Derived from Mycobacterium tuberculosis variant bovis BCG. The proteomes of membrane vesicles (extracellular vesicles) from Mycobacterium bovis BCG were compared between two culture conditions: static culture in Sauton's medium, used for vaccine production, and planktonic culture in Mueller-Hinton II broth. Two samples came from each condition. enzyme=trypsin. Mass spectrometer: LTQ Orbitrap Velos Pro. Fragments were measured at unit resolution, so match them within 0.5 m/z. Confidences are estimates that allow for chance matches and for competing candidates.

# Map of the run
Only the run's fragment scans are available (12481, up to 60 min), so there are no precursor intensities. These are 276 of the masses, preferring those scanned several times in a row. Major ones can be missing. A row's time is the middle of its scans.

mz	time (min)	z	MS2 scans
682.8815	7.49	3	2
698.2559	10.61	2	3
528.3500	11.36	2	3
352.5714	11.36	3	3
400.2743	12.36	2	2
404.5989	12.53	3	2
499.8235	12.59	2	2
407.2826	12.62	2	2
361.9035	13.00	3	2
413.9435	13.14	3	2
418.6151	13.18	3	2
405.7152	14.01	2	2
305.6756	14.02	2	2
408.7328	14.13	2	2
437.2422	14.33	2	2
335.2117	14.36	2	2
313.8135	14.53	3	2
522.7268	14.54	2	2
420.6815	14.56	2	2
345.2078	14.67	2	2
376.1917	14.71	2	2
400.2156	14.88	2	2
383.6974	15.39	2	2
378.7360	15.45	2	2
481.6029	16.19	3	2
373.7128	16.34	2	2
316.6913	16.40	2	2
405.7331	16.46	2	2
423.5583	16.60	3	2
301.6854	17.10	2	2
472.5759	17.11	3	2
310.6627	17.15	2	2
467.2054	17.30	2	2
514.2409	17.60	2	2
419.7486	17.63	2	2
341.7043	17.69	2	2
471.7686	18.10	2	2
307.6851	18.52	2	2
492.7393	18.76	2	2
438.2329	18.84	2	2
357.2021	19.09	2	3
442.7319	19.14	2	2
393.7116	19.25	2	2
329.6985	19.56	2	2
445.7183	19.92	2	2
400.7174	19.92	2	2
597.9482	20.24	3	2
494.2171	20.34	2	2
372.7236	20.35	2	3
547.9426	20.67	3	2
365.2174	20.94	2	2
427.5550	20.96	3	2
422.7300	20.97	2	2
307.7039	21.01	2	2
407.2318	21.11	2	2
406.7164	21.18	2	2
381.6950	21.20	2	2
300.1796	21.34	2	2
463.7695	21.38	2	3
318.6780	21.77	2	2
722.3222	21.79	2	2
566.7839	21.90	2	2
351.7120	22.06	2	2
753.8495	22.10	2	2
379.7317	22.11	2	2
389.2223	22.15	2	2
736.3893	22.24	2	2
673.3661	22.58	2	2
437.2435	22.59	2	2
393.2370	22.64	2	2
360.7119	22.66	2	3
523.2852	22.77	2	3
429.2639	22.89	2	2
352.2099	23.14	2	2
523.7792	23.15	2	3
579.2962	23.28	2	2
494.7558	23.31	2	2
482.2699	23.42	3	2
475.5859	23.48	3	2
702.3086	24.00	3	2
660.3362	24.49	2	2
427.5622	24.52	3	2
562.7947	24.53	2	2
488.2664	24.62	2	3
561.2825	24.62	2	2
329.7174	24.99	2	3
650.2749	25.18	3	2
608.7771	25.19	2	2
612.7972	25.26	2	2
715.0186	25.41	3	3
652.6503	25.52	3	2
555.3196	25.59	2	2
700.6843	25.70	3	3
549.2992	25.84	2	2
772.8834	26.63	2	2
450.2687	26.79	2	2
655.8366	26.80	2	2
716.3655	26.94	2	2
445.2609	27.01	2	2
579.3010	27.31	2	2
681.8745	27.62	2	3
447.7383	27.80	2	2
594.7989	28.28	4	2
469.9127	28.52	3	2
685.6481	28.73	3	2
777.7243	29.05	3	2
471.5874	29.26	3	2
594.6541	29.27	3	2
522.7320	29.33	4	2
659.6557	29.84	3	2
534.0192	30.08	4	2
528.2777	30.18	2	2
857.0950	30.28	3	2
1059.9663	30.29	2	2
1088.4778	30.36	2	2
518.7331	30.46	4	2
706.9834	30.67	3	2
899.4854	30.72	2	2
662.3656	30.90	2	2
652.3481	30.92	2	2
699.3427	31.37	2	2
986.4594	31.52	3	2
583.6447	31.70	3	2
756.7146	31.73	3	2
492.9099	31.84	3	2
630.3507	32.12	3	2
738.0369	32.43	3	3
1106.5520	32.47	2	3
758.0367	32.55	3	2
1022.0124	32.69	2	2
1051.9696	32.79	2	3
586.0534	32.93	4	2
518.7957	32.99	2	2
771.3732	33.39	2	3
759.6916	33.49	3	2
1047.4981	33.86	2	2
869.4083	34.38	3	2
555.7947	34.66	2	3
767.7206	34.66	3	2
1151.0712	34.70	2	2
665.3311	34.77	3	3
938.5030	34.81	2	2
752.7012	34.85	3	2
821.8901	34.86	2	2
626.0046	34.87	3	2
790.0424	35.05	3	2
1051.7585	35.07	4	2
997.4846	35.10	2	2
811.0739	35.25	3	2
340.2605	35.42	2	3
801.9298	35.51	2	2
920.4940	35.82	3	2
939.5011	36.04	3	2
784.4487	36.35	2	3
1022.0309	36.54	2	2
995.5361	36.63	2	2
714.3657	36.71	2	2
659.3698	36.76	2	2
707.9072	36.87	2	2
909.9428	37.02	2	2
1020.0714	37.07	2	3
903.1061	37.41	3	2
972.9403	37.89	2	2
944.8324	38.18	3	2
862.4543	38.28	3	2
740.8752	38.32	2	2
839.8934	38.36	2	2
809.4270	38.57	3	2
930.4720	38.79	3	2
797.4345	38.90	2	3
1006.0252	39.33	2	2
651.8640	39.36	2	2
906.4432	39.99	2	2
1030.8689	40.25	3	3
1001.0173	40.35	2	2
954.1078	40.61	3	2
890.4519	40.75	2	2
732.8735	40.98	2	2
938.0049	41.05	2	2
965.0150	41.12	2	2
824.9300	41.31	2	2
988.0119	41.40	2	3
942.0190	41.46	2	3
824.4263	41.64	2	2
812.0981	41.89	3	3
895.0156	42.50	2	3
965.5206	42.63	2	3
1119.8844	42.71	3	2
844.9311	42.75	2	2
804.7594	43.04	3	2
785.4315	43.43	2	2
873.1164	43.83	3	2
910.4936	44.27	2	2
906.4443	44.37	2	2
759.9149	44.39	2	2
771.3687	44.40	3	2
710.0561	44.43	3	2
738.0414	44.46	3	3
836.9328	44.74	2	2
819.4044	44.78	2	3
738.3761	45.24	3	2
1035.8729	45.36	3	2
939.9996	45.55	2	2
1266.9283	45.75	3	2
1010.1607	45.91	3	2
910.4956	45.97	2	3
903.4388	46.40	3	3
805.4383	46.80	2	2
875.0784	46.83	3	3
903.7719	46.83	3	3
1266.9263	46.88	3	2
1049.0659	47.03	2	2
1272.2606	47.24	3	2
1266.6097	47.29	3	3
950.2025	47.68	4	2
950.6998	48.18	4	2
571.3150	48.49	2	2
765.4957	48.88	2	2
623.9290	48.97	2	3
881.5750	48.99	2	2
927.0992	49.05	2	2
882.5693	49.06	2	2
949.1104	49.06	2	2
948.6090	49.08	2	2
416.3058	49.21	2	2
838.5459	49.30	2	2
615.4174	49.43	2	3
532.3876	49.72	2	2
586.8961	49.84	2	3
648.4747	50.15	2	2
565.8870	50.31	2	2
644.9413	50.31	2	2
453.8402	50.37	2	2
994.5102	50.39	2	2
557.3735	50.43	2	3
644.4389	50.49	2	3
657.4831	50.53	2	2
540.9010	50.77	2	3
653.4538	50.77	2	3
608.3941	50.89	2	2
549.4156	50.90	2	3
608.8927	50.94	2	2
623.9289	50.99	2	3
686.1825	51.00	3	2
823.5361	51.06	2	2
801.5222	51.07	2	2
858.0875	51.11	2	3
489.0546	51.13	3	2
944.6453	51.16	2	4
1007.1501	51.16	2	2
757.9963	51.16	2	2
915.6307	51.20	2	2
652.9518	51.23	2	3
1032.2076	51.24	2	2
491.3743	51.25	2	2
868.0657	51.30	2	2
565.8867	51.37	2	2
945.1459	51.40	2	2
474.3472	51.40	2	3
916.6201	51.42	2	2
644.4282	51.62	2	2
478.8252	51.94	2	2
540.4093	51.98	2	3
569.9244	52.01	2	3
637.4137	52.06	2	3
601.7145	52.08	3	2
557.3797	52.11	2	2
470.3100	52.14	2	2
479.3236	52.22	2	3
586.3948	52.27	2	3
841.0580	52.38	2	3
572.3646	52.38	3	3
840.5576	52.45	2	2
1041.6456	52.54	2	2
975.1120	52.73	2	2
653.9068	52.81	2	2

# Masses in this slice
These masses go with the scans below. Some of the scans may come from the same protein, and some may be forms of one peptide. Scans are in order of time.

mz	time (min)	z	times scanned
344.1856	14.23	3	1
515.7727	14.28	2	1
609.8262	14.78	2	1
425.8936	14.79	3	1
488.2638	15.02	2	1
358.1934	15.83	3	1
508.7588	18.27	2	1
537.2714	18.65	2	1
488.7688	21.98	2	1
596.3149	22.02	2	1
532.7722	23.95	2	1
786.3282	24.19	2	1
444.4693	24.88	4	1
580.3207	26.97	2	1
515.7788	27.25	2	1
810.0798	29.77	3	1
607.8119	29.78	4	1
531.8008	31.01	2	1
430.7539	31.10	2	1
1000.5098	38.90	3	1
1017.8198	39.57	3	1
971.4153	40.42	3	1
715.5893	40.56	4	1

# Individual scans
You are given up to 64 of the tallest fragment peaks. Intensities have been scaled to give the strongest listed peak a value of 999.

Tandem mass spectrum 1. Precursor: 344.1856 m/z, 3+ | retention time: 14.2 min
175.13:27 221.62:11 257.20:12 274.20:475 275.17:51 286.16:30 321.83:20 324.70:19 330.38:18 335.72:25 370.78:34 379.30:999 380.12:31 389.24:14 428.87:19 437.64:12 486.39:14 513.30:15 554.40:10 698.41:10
Leading candidate: RREEADVR - 0.99
Source protein: Chaperone protein DnaK (dnaK, P9WMJ9)
Peaks accounted for:
y1+: 175.13
y2+: 274.20
b6++: 379.30

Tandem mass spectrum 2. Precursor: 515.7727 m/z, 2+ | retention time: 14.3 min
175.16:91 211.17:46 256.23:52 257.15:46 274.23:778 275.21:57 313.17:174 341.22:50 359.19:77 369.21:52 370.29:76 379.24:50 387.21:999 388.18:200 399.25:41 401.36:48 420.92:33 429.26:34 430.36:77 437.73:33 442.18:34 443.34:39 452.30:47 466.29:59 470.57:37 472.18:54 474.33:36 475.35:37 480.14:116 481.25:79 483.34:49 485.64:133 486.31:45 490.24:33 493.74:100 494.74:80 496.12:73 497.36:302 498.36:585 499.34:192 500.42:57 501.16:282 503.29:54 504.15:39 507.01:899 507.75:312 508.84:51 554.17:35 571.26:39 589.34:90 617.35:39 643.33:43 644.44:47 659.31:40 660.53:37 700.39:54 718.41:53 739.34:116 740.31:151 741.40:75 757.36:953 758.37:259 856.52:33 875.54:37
Leading candidate: RREEADVR - 0.98
Source protein: Chaperone protein DnaK (dnaK, P9WMJ9)
Peaks accounted for:
y1+: 175.16
y2-H2O+: 256.23
y2+: 274.23
b2+: 313.17
y4-NH3+: 443.34
parent-H2O++: 507.01
parent-NH3++: 507.75
y5+: 589.34
y6-H2O+: 700.39
y6+: 718.41
b6-H2O+: 739.34
b6-NH3+: 740.31
b6-NH3+ iso1: 741.40
b6+: 757.36
b6+ iso1: 758.37

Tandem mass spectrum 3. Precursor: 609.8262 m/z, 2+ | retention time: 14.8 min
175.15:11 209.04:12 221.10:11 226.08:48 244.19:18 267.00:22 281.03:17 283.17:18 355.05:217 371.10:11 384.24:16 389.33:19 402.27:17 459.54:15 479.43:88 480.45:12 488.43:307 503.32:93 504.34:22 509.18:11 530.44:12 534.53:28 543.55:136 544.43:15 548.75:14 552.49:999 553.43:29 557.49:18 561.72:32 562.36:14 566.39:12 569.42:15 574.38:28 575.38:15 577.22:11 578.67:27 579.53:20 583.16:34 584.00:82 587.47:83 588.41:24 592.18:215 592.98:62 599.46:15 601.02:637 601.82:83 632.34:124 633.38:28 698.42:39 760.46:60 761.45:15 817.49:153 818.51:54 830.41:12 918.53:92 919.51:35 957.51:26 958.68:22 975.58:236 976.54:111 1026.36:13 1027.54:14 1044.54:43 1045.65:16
Leading candidate: DKGTGKENTIR - 0.99
Source protein: Chaperone protein DnaK (dnaK, P9WMJ9)
Peaks accounted for:
y1+: 175.15
b2-H2O+: 226.08
y9-H2O++: 479.43
y9++: 488.43
y4+: 503.32
y4+ iso1: 504.34
y10-H2O++: 543.55
y10++: 552.49
b6+: 587.47
b6+ iso1: 588.41
parent-H2O++: 601.02
y5+: 632.34
y5+ iso1: 633.38
b7-H2O+: 698.42
y6+: 760.46
y6+ iso1: 761.45
y7+: 817.49
y7+ iso1: 818.51
y8+: 918.53
y8+ iso1: 919.51
y9-H2O+: 957.51
y9+: 975.58
y9+ iso1: 976.54
b10+: 1044.54
b10+ iso1: 1045.65

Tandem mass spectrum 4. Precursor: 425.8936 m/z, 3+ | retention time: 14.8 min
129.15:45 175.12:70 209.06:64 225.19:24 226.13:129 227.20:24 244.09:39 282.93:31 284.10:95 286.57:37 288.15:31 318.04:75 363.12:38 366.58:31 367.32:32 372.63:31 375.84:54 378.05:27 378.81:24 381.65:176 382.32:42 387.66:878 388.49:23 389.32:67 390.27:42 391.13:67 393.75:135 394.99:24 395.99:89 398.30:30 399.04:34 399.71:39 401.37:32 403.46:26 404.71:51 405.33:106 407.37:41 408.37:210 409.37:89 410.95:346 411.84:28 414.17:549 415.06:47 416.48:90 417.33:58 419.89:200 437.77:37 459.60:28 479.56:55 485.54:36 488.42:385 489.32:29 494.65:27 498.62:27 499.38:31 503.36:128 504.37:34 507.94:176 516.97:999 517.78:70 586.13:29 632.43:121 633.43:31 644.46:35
Relative to scan 3, the neutral mass is about 57.02 Da heavier. Recurring here: that scan's y1+, y4+ and y5+. Moved by the same mass, divided by the ion's charge: that scan's b6+ to 644.46, y9++ to 516.97.
Leading candidate: DKGTGK[+57.0215]ENTIR - 0.85
Source protein: Chaperone protein DnaK (dnaK, P9WMJ9)
Peaks accounted for:
y1+: 175.12
b2-H2O+: 226.13
b2+: 244.09
b3-NH3+: 284.10
b7++ or y10+++: 387.66
y3+: 389.32
y8++: 488.42
y4+: 503.36
y4+ iso1: 504.37
y9-H2O++: 507.94
y9++: 516.97
y5+: 632.43
y5+ iso1: 633.43
b6+: 644.46

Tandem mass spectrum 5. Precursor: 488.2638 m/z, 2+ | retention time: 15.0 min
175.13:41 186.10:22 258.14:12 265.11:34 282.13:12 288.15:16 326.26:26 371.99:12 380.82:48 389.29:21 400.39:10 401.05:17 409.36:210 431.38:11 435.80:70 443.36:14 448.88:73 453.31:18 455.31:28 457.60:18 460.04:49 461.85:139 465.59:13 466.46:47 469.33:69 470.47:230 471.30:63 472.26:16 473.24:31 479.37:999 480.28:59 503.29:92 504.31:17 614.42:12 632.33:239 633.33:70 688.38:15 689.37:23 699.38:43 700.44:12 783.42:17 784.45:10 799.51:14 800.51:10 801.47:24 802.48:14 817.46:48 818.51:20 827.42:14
Relative to scan 3, the neutral mass is about 243.12 Da lighter. Shared peaks include scan 3's y1+, y4+, y5+ and y7+. Shifted by that mass: that scan's b10+ to 801.47 (b8+ here).
Leading candidate: GTGKENTIR - 0.99
Source protein: Chaperone protein DnaK (dnaK, P9WMJ9)
Peaks accounted for:
y1+: 175.13
b4-H2O+: 326.26
y6++: 380.82
y3+: 389.29
y7++: 409.36
b5-H2O+: 455.31
b5+: 473.24
parent-H2O++: 479.37
y4+: 503.29
y4+ iso1: 504.31
y5+: 632.33
y5+ iso1: 633.33
b8+: 801.47
b8+ iso1: 802.48
y7+: 817.46
y7+ iso1: 818.51

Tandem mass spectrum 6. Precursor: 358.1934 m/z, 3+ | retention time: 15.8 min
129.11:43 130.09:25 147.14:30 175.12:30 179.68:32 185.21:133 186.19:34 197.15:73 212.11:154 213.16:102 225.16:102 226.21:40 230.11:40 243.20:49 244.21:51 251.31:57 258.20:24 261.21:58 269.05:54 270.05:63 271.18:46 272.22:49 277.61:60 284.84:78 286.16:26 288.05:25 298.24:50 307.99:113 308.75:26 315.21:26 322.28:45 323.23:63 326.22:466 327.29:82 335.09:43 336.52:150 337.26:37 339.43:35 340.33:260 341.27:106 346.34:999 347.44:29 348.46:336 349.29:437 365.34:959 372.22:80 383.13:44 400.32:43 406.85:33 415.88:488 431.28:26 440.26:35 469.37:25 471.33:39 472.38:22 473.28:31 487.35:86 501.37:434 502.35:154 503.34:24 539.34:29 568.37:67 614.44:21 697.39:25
Leading candidate: ELTGGKEPNK - 0.99
Source protein: Chaperone protein DnaK (dnaK, P9WMJ9)
Peaks accounted for:
y1+: 147.14
b2-H2O+ or y6+++: 225.16
y2+: 261.21
y5++: 307.99
b3-H2O+: 326.22
y6++: 336.52
y3-H2O+: 340.33
b7-H2O++: 349.29
y7++: 365.34
y8++: 415.88
y4+: 487.35

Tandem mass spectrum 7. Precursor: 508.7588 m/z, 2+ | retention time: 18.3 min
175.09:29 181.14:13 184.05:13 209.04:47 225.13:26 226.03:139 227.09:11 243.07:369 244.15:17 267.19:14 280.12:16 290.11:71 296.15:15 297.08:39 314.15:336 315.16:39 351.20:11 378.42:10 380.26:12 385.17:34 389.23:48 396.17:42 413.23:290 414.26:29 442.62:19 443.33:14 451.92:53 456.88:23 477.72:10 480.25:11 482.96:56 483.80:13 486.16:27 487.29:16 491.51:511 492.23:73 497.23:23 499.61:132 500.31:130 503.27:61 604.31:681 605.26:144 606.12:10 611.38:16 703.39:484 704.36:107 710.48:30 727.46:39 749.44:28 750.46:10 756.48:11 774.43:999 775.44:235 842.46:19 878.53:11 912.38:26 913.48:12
Leading candidate: NQAVTNVDR - 0.99
Source protein: Chaperone protein DnaK (dnaK, P9WMJ9)
Peaks accounted for:
y1+: 175.09
b2-H2O+: 225.13
b2-NH3+: 226.03
b2+: 243.07
y2+: 290.11
b3-NH3+: 297.08
b3+: 314.15
a4+: 385.17
y3+: 389.23
b4-NH3+: 396.17
b4+: 413.23
b4+ iso1: 414.26
y8++: 451.92
b5-NH3+: 497.23
parent-H2O++: 499.61
y4+: 503.27
y5+: 604.31
y5+ iso1: 605.26
y6+: 703.39
y6+ iso1: 704.36
b7-NH3+: 710.48
b7+: 727.46
y7+: 774.43
y7+ iso1: 775.44
b8+: 842.46

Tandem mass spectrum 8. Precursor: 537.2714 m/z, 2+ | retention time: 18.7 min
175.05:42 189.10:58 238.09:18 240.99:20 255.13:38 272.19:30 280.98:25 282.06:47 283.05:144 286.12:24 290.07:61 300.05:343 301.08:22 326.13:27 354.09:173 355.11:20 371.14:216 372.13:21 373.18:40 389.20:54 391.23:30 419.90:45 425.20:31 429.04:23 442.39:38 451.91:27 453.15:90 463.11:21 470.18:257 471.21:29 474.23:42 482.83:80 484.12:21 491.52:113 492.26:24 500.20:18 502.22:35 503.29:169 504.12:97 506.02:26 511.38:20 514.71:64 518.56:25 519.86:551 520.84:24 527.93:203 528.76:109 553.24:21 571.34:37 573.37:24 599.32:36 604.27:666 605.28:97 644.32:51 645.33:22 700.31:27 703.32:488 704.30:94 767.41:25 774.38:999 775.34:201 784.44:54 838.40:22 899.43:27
Against scan 7, the neutral mass is about 57.03 Da heavier. The peaks in common include that scan's y1+, y2+, y3+, y4+, y5+, y6+ and y7+. Moved by the same mass: scan 7's b2+ to 300.05, b3+ to 371.14, b4+ to 470.18, b7+ to 784.44, b8+ to 899.43.
Leading candidate: [+57.0215]-NQAVTNVDR - 0.55
Source protein: Chaperone protein DnaK (dnaK, P9WMJ9), if the peptide is right
Peaks accounted for:
y1+: 175.05
b2-H2O+: 282.06
b2-NH3+: 283.05
y2+: 290.07
b2+: 300.05
b3-NH3+: 354.09
b3-NH3+ iso1: 355.11
b3+: 371.14
y3+: 389.20
b4-NH3+: 453.15
b4+: 470.18
b4+ iso1: 471.21
y4+: 503.29
b5-H2O+: 553.24
b5+: 571.34
y5+: 604.27
y5+ iso1: 605.28
y6+: 703.32
y6+ iso1: 704.30
b7-NH3+: 767.41
y7+: 774.38
y7+ iso1: 775.34
b7+: 784.44
b8+: 899.43

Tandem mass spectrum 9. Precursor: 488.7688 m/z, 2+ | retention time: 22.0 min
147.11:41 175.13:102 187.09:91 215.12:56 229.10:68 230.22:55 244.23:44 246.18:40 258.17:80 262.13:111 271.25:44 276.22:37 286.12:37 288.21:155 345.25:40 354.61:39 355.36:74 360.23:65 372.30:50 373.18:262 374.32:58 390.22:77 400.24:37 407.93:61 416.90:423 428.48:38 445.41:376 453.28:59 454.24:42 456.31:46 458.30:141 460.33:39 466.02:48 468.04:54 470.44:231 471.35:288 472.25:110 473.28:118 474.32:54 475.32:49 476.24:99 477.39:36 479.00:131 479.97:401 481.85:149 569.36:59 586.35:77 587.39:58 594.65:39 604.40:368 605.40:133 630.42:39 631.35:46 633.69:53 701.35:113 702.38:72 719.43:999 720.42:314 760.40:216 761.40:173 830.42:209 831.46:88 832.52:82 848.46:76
Leading candidate: SGIDLTKDK - 0.99
Source protein: Chaperone protein DnaK (dnaK, P9WMJ9)
Peaks accounted for:
y1+: 147.11
y2-H2O+: 244.23
y4++: 246.18
b3+: 258.17
y2+: 262.13
y6++: 360.23
y3-H2O+: 372.30
b4+: 373.18
b4+ iso1: 374.32
y3+: 390.22
y7++: 416.90
y8++: 445.41
a5+: 458.30
y4-H2O+: 473.28
parent-H2O++: 479.97
b6-H2O+: 569.36
y5-H2O+: 586.35
y5+: 604.40
y5+ iso1: 605.40
y6-H2O+: 701.35
y6+: 719.43
y6+ iso1: 720.42
b8+: 830.42
b8+ iso1: 831.46
y7+: 832.52

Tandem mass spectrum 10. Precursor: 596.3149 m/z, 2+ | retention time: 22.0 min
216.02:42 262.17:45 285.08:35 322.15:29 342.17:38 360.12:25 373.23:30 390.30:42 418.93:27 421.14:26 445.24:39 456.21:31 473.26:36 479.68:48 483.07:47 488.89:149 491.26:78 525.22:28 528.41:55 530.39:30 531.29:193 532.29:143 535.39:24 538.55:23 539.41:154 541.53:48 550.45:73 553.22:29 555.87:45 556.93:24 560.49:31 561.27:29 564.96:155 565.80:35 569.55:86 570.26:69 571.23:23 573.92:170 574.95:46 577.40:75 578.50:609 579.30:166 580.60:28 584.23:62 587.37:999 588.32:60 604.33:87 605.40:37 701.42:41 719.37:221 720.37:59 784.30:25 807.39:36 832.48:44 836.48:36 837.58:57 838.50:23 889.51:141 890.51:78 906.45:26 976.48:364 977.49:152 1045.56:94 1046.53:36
Relative to scan 9, this peptide measures about 215.09 Da heavier. The peaks in common include that scan's y2+, y3+, y5+, y6+ and y7+. Shifted by that mass: that scan's b8+ to 1045.56 (b10+ here).
Leading candidate: [+57.0215]-GTSGIDLTKDK - 0.75
Source protein: Chaperone protein DnaK (dnaK, P9WMJ9), if the peptide is right
Peaks accounted for:
b2+: 216.02
y2+: 262.17
b3-H2O+: 285.08
b4-H2O+: 342.17
b4+: 360.12
y3-NH3+: 373.23
y3+: 390.30
y9++: 488.89
y4+: 491.26
y10++: 539.41
b6-H2O+: 570.26
b6-H2O+ iso1: 571.23
parent-H2O++: 587.37
y5+: 604.33
y5+ iso1: 605.40
y6+: 719.37
y6+ iso1: 720.37
b8-H2O+: 784.30
y7+: 832.48
y8+: 889.51
y8+ iso1: 890.51
y9+: 976.48
y9+ iso1: 977.49
b10+: 1045.56
b10+ iso1: 1046.53

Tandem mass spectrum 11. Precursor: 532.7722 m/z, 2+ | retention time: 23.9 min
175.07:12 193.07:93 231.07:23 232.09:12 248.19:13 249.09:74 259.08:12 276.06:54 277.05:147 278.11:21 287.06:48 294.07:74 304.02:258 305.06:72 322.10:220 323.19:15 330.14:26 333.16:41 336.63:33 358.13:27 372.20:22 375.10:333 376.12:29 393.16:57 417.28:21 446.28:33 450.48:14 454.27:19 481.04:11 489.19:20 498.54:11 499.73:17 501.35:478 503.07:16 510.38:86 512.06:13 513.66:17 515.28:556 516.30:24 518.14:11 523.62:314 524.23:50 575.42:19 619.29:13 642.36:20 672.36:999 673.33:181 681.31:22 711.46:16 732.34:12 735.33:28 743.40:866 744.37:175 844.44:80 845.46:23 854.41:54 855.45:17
Leading candidate: [+57.0215]-YTAPEISAR - 0.80
Source protein: Chaperone protein DnaK (dnaK, P9WMJ9), if the peptide is right
Peaks accounted for:
a1+: 193.07
a2+: 294.07
b2-H2O+: 304.02
b2+: 322.10
y3+: 333.16
y6++: 336.63
y7++: 372.20
b3-H2O+: 375.10
b3+: 393.16
y4+: 446.28
parent-H2O++: 523.62
b5+: 619.29
y6+: 672.36
y6+ iso1: 673.33
y7+: 743.40
y7+ iso1: 744.37
y8+: 844.44
y8+ iso1: 845.46

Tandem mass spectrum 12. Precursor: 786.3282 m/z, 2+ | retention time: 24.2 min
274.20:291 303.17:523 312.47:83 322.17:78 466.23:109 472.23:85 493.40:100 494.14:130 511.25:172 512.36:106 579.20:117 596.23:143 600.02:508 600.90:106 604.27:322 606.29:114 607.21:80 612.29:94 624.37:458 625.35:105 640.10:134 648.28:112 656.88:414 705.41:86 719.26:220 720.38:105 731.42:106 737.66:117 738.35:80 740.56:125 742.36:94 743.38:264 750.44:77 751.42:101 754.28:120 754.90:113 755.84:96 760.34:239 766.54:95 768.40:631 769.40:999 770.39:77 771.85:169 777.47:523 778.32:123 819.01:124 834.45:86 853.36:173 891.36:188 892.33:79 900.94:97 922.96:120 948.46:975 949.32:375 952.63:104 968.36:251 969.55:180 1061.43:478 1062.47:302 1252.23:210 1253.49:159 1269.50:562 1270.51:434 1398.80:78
Leading candidate: SGDNHLGGDDWDQR - 0.99
Source protein: Chaperone protein DnaK (dnaK, P9WMJ9)
Peaks accounted for:
y2+: 303.17
b5-NH3+: 494.14
b5+: 511.25
a6+: 596.23
y10++: 600.02
y4+: 604.27
b6-H2O+: 606.29
b6+: 624.37
b6+ iso1: 625.35
y11++: 656.88
y5+: 719.26
y5+ iso1: 720.38
b8+: 738.35
parent-H2O++: 777.47
y6+: 834.45
b9+: 853.36
y7+: 891.36
y7+ iso1: 892.33
y8+: 948.46
y8+ iso1: 949.32
b10+: 968.36
b10+ iso1: 969.55
y9+: 1061.43
y9+ iso1: 1062.47
b12+: 1269.50
b12+ iso1: 1270.51

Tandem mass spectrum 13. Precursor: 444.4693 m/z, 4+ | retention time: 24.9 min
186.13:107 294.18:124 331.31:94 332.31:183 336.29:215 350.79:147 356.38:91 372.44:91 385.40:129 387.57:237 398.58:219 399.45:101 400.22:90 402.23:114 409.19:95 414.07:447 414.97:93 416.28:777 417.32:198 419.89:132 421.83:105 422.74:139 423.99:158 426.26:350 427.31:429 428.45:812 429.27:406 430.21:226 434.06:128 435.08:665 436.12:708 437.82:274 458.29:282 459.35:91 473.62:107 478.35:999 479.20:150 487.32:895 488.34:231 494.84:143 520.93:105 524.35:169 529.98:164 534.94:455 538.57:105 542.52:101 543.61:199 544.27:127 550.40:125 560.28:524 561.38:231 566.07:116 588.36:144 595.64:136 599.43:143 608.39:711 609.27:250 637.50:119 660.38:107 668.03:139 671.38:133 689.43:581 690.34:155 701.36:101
Leading candidate: RHM[+15.9949]GSDWSIEIDGKK - 0.99
Source protein: Chaperone protein DnaK (dnaK, P9WMJ9)
Peaks accounted for:
b2+: 294.18
y3+: 332.31
b6++: 350.79
b8++: 487.32
y9++: 538.57
y5+: 560.28
y5+ iso1: 561.38
b10++: 608.39
y12++: 668.03
y6+: 689.43
y6+ iso1: 690.34

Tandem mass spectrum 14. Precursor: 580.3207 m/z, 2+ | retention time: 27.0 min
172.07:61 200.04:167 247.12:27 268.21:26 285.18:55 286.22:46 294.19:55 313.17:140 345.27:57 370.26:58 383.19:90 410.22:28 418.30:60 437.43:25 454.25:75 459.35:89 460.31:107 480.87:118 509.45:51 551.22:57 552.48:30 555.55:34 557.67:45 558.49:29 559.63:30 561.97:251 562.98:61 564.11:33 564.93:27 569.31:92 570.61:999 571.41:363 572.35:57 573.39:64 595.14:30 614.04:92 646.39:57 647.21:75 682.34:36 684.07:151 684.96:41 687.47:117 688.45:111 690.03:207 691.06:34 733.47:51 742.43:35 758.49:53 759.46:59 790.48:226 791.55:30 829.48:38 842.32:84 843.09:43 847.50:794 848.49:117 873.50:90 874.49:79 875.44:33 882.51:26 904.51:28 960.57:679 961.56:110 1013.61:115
Leading candidate: [+57.0215]-AALGGSDISAIK - 0.50
Source protein: Chaperone protein DnaK (dnaK, P9WMJ9), if the peptide is right
Peaks accounted for:
a2+: 172.07
b2+: 200.04
a3+: 285.18
b3+: 313.17
b4+: 370.26
y4+: 418.30
y10++: 480.87
y6+: 646.39
y7+: 733.47
b8+: 742.43
y8+: 790.48
y8+ iso1: 791.55
y9+: 847.50
y9+ iso1: 848.49
b10-H2O+: 882.51
y10+: 960.57
y10+ iso1: 961.56
b11+: 1013.61

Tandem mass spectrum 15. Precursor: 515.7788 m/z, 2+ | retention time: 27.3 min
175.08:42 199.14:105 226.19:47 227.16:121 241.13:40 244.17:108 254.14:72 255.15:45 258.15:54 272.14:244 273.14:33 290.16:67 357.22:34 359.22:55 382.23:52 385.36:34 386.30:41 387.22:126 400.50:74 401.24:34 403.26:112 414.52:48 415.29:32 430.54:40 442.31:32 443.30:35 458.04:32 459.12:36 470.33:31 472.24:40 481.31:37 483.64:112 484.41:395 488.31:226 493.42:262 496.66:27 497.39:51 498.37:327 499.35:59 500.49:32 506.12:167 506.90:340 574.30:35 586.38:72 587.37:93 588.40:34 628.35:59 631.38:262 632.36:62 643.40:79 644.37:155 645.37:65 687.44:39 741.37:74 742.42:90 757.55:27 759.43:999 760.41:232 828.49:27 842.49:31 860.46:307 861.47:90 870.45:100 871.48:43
Leading candidate: [+57.0215]-ITQDLLDR - 0.85
Source protein: Chaperone protein DnaK (dnaK, P9WMJ9)
Peaks accounted for:
y1+: 175.08
a2+: 244.17
b2-H2O+: 254.14
b2+: 272.14
y2+: 290.16
b3-H2O+: 382.23
y3-NH3+: 386.30
y3+: 403.26
parent-H2O++: 506.90
b5+: 628.35
y5+: 631.38
y5+ iso1: 632.36
y6-NH3+: 742.42
y6+: 759.43
y6+ iso1: 760.41
a7+: 828.49
y7-H2O+: 842.49
y7+: 860.46
y7+ iso1: 861.47

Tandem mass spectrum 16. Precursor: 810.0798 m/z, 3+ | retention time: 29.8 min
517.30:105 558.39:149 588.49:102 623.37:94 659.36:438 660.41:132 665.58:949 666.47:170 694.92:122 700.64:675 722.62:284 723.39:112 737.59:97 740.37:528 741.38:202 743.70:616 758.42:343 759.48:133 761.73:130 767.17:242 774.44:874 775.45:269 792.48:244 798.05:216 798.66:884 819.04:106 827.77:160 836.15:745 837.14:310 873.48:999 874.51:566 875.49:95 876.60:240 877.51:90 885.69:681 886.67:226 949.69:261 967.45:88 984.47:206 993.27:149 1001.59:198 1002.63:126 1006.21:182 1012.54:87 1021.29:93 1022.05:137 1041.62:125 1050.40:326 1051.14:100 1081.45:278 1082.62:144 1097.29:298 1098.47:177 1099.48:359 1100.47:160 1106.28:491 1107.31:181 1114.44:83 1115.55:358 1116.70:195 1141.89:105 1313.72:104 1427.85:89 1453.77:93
Leading candidate: EAEGGSKVPEDTLNKVDAAVAEAK - 0.99
Source protein: Chaperone protein DnaK (dnaK, P9WMJ9)
Peaks accounted for:
y5+: 517.30
y11++: 558.39
y6+: 588.49
y7+ or b7+: 659.36
y13++: 665.58
y21+++: 700.64
b8-H2O+: 740.37
y22+++: 743.70
b8+: 758.42
b8+ iso1: 759.48
y8+: 774.44
y8+ iso1: 775.45
b16-H2O++: 819.04
y16++: 836.15
y9+: 873.48
y9+ iso1: 874.51
b17-H2O++ or y17-H2O++: 876.60
y17++ or b17++: 885.69
y18++: 949.69
b10-NH3+: 967.45
b10+: 984.47
y19++: 993.27
y10+: 1001.59
y10+ iso1: 1002.63
b20++: 1006.21
y21++: 1050.40
b11-H2O+: 1081.45
b11-H2O+ iso1: 1082.62
b11+: 1099.48
b11+ iso1: 1100.47
b22++: 1106.28
y22++: 1114.44
y11+: 1115.55
y11+ iso1: 1116.70
b13+: 1313.72

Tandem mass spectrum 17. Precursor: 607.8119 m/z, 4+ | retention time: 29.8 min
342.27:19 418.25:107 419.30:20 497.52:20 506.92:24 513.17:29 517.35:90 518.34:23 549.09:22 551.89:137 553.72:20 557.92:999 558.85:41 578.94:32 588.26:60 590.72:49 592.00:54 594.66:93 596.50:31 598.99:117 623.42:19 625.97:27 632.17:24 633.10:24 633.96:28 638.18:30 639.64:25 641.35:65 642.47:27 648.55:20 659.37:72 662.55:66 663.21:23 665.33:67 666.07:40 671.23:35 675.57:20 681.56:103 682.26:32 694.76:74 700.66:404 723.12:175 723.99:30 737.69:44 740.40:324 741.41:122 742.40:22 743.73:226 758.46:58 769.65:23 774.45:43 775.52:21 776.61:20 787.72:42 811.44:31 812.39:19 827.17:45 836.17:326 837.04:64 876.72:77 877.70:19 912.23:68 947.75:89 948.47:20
Same neutral mass as scan 16, at another charge and at about the same time. Recurring here: that scan's b8+, y5+, y8+, y16++, y21+++ and y22+++.
Leading candidate: EAEGGSKVPEDTLNKVDAAVAEAK - 0.99
Source protein: Chaperone protein DnaK (dnaK, P9WMJ9)
Peaks accounted for:
y4+: 418.25
y4+ iso1: 419.30
y5+: 517.35
y5+ iso1: 518.34
y16+++: 557.92
y20+++: 681.56
y21+++: 700.66
y14++: 723.12
b8-H2O+: 740.40
y22+++: 743.73
b8+: 758.46
y8+: 774.45
y8+ iso1: 775.52
y16++: 836.17
b19-H2O++: 947.75

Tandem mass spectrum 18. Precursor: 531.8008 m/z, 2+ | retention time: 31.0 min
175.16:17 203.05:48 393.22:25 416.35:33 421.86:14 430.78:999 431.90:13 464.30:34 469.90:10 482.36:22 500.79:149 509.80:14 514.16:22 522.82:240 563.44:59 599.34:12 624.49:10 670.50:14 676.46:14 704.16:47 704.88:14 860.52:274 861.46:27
Leading candidate: TTPSIVAFAR - 0.99
Source protein: Chaperone protein DnaK (dnaK, P9WMJ9)
Peaks accounted for:
b2+: 203.05
y3+: 393.22
y8++: 430.78
y4+: 464.30
b5-H2O+: 482.36
parent-H2O++: 522.82
y5+: 563.44
b6+: 599.34
b7+: 670.50
y8+: 860.52
y8+ iso1: 861.46

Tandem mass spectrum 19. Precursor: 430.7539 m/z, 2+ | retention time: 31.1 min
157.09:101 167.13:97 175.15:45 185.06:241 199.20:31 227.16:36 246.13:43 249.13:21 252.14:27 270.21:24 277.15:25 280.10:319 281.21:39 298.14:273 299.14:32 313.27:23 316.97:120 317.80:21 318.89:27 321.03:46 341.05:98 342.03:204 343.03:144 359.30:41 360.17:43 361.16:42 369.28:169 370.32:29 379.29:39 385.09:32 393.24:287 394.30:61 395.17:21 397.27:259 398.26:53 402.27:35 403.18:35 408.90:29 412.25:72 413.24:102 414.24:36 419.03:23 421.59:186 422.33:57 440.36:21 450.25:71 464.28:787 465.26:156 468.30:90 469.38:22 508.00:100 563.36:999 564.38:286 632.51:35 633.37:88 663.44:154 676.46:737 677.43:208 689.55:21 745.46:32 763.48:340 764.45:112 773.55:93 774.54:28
Compared with scan 18, the neutral mass is about 202.09 Da lighter. The peaks in common include that scan's y3+, y4+ and y5+. Shifted by that mass: that scan's b6+ to 397.27 (b4+ here), b7+ to 468.30 (b5+ here).
Leading candidate: PSIVAFAR - 0.99
Source protein: Chaperone protein DnaK (dnaK, P9WMJ9)
Peaks accounted for:
a2+ or y1-H2O+: 157.09
b2-H2O+: 167.13
y1+: 175.15
b2+: 185.06
y2+: 246.13
a3+: 270.21
b3-H2O+: 280.10
b3+: 298.14
a4+: 369.28
b4-H2O+: 379.29
y3+: 393.24
y3+ iso1: 394.30
b4+: 397.27
b4+ iso1: 398.26
parent-H2O++: 421.59
b5-H2O+: 450.25
y4+: 464.28
y4+ iso1: 465.26
b5+: 468.30
b5+ iso1: 469.38
y5+: 563.36
y5+ iso1: 564.38
y6+: 676.46
y6+ iso1: 677.43
y7-H2O+: 745.46
y7+: 763.48
y7+ iso1: 764.45

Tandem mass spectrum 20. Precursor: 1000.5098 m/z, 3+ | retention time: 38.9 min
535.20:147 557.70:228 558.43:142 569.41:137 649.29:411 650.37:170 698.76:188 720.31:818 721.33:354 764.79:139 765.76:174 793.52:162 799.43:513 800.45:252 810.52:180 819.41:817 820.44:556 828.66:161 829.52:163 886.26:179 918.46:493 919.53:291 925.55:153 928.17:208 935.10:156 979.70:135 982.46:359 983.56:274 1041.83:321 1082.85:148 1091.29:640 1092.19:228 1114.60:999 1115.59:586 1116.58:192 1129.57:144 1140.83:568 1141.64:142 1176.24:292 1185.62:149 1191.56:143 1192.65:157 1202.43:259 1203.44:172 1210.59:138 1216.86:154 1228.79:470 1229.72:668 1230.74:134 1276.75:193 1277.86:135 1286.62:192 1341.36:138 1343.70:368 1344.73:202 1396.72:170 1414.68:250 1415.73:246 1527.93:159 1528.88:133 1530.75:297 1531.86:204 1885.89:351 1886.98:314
Leading candidate: AVGIDLGTTN[+0.9840]SVVSVLEGGDPVVVANSEGSR - 0.80
Source protein: Chaperone protein DnaK (dnaK, P9WMJ9), if the peptide is right
Peaks accounted for:
y5+: 535.20
b6+: 569.41
y6+: 649.29
y6+ iso1: 650.37
y7+: 720.31
y7+ iso1: 721.33
b16++: 764.79
y16++: 793.52
b9-H2O+: 810.52
y8+: 819.41
y8+ iso1: 820.44
b19++ or y18++: 886.26
y9+: 918.46
y9+ iso1: 919.53
b10-H2O+: 925.55
b22++: 1041.83
b23++: 1091.29
y11+: 1114.60
y11+ iso1: 1115.59
b12+: 1129.57
b24++: 1140.83
b25++: 1176.24
b13-H2O+: 1210.59
b13+: 1228.79
y12+: 1229.72
y12+ iso1: 1230.74
b27++: 1276.75
y13+: 1286.62
b28++: 1341.36
y14+: 1343.70
y14+ iso1: 1344.73
b15-H2O+: 1396.72
b15+: 1414.68
b15+ iso1: 1415.73
b16+: 1527.93
b16+ iso1: 1528.88
b20+: 1885.89
b20+ iso1: 1886.98

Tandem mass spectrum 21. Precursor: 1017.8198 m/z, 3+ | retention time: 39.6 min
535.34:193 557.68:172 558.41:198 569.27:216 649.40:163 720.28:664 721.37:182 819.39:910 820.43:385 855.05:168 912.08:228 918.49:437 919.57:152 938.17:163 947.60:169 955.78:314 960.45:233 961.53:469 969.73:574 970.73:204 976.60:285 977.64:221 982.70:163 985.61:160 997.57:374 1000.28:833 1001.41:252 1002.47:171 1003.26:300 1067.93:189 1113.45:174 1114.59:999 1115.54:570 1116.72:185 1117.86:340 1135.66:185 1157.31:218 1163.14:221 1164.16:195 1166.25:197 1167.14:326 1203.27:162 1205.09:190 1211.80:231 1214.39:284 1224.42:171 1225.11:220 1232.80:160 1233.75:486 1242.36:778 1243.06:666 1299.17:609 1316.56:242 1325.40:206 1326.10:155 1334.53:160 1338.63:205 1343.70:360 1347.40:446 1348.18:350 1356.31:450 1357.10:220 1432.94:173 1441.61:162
Leading candidate: AVGIDLGTTNSVVSVLEGGDPVVVANSEGSR, carrying an iron(III) ion in place of three protons (+52.911 Da) at an undetermined site - 0.40
Source protein: Chaperone protein DnaK (dnaK, P9WMJ9), if the peptide is right
Peaks accounted for:
y5+: 535.34
b6+: 569.27
y6+: 649.40
y7+: 720.28
y7+ iso1: 721.37
y8+: 819.39
y8+ iso1: 820.43
b17++: 855.05
b19++: 912.08
y9+: 918.49
y9+ iso1: 919.57
b20-H2O++: 960.45
b20++: 969.73
y11+: 1114.59
y11+ iso1: 1115.54
y23++: 1163.14
y25++: 1242.36
y14+: 1343.70
y27++: 1356.31

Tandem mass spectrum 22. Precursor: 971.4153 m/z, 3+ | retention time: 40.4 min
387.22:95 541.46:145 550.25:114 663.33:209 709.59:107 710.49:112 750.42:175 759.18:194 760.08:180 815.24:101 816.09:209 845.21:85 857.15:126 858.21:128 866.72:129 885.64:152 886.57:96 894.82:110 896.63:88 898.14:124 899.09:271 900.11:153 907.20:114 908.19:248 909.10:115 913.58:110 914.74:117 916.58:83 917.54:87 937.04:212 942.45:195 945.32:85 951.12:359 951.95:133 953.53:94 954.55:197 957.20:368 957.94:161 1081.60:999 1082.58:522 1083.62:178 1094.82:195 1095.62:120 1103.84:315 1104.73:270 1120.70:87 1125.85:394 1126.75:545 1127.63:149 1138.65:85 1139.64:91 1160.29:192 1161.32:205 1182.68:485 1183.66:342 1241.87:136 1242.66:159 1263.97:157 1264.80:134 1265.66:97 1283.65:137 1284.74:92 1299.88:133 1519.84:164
Leading candidate: DAEAYLGEDITDAVITTPAYFNDAQR + an iron(III) ion in place of three protons (+52.911 Da) (site open) - 0.40
Source protein: Chaperone protein DnaK (dnaK, P9WMJ9), if the peptide is right
Peaks accounted for:
b4+: 387.22
y9++: 541.46
b5+: 550.25
b6+: 663.33
b13++: 709.59
y6+: 750.42
b14++: 759.18
b16-H2O++: 857.15
y7+: 913.58
b17++: 916.58
y9+: 1081.60
y9+ iso1: 1082.58
y20++: 1125.85
y10+: 1182.68
y10+ iso1: 1183.66
y22++: 1263.97
y11+: 1283.65
y11+ iso1: 1284.74

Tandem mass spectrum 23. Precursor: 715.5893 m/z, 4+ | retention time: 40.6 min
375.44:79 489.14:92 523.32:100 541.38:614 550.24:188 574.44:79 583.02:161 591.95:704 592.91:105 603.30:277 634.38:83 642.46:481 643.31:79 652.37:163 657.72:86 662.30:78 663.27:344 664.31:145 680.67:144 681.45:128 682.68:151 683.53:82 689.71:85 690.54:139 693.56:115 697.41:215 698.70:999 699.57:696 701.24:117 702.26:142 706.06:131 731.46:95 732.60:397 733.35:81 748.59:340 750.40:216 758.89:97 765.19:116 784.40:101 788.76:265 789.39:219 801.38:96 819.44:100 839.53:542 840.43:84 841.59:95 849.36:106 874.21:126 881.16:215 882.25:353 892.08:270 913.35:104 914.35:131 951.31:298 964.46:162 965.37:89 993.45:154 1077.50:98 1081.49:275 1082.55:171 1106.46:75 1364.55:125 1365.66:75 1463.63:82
Leading candidate: DAEAYLGEDITDAVITTPAYFNDAQR - 0.99
Source protein: Chaperone protein DnaK (dnaK, P9WMJ9)
Peaks accounted for:
y4+: 489.14
y9++: 541.38
b5+: 550.24
y10++: 591.95
y5+: 603.30
y11++: 642.46
b6+: 663.27
b6+ iso1: 664.31
b13++: 682.68
b7-H2O+: 702.26
b14++: 732.60
y13++: 748.59
y6+: 750.40
y14++: 784.40
b15++: 788.76
b16++: 839.53
y15++: 841.59
b8+: 849.36
b17-H2O++: 881.16
y16++: 892.08
y7+: 913.35
b9+: 964.46
b9+ iso1: 965.37
b10+: 1077.50
y9+: 1081.49
y9+ iso1: 1082.55
b13+: 1364.55
b13+ iso1: 1365.66
b14+: 1463.63

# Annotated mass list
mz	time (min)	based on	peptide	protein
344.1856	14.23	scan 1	RREEADVR	dnaK
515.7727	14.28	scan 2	RREEADVR	dnaK
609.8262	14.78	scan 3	DKGTGKENTIR	dnaK
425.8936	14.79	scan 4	DKGTGK[+57.0215]ENTIR	dnaK
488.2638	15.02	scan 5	GTGKENTIR	dnaK
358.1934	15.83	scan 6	ELTGGKEPNK	dnaK
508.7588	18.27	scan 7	NQAVTNVDR	dnaK
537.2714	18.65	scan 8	[+57.0215]-NQAVTNVDR (uncertain)	dnaK, if the peptide is right
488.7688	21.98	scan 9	SGIDLTKDK	dnaK
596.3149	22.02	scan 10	[+57.0215]-GTSGIDLTKDK (uncertain)	dnaK, if the peptide is right
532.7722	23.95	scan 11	[+57.0215]-YTAPEISAR (uncertain)	dnaK, if the peptide is right
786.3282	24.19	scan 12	SGDNHLGGDDWDQR	dnaK
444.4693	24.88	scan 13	RHM[+15.9949]GSDWSIEIDGKK	dnaK
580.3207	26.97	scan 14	[+57.0215]-AALGGSDISAIK (only a guess)	dnaK, if the peptide is right
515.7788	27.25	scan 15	[+57.0215]-ITQDLLDR	dnaK
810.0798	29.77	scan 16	EAEGGSKVPEDTLNKVDAAVAEAK	dnaK
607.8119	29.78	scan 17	EAEGGSKVPEDTLNKVDAAVAEAK	dnaK
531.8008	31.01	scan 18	TTPSIVAFAR	dnaK
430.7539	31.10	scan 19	PSIVAFAR	dnaK
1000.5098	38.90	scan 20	AVGIDLGTTN[+0.9840]SVVSVLEGGDPVVVANSEGSR (uncertain)	dnaK, if the peptide is right
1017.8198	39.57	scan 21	AVGIDLGTTNSVVSVLEGGDPVVVANSEGSR with an iron(III) ion in place of three protons (+52.911 Da); the site is not settled (only a guess)	dnaK, if the peptide is right
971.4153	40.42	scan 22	DAEAYLGEDITDAVITTPAYFNDAQR + an iron(III) ion in place of three protons (+52.911 Da) (site open) (only a guess)	dnaK, if the peptide is right
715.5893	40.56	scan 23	DAEAYLGEDITDAVITTPAYFNDAQR	dnaK

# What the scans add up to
- Scans 1, 2, 3, 4, 5, 6, 7, 9, 12, 13, 15, 16, 17, 18, 19 and 23: 13 peptides of Chaperone protein DnaK (dnaK, P9WMJ9). These scans cover residues 35-44, 56-64, 71-85, 102-127, 194-207, 220-228, 281-288, 328-337, 464-474, 503-510 and 529-552 of its 625 residues. Scans 8, 10, 11, 14, 20, 21 and 22 may belong here too.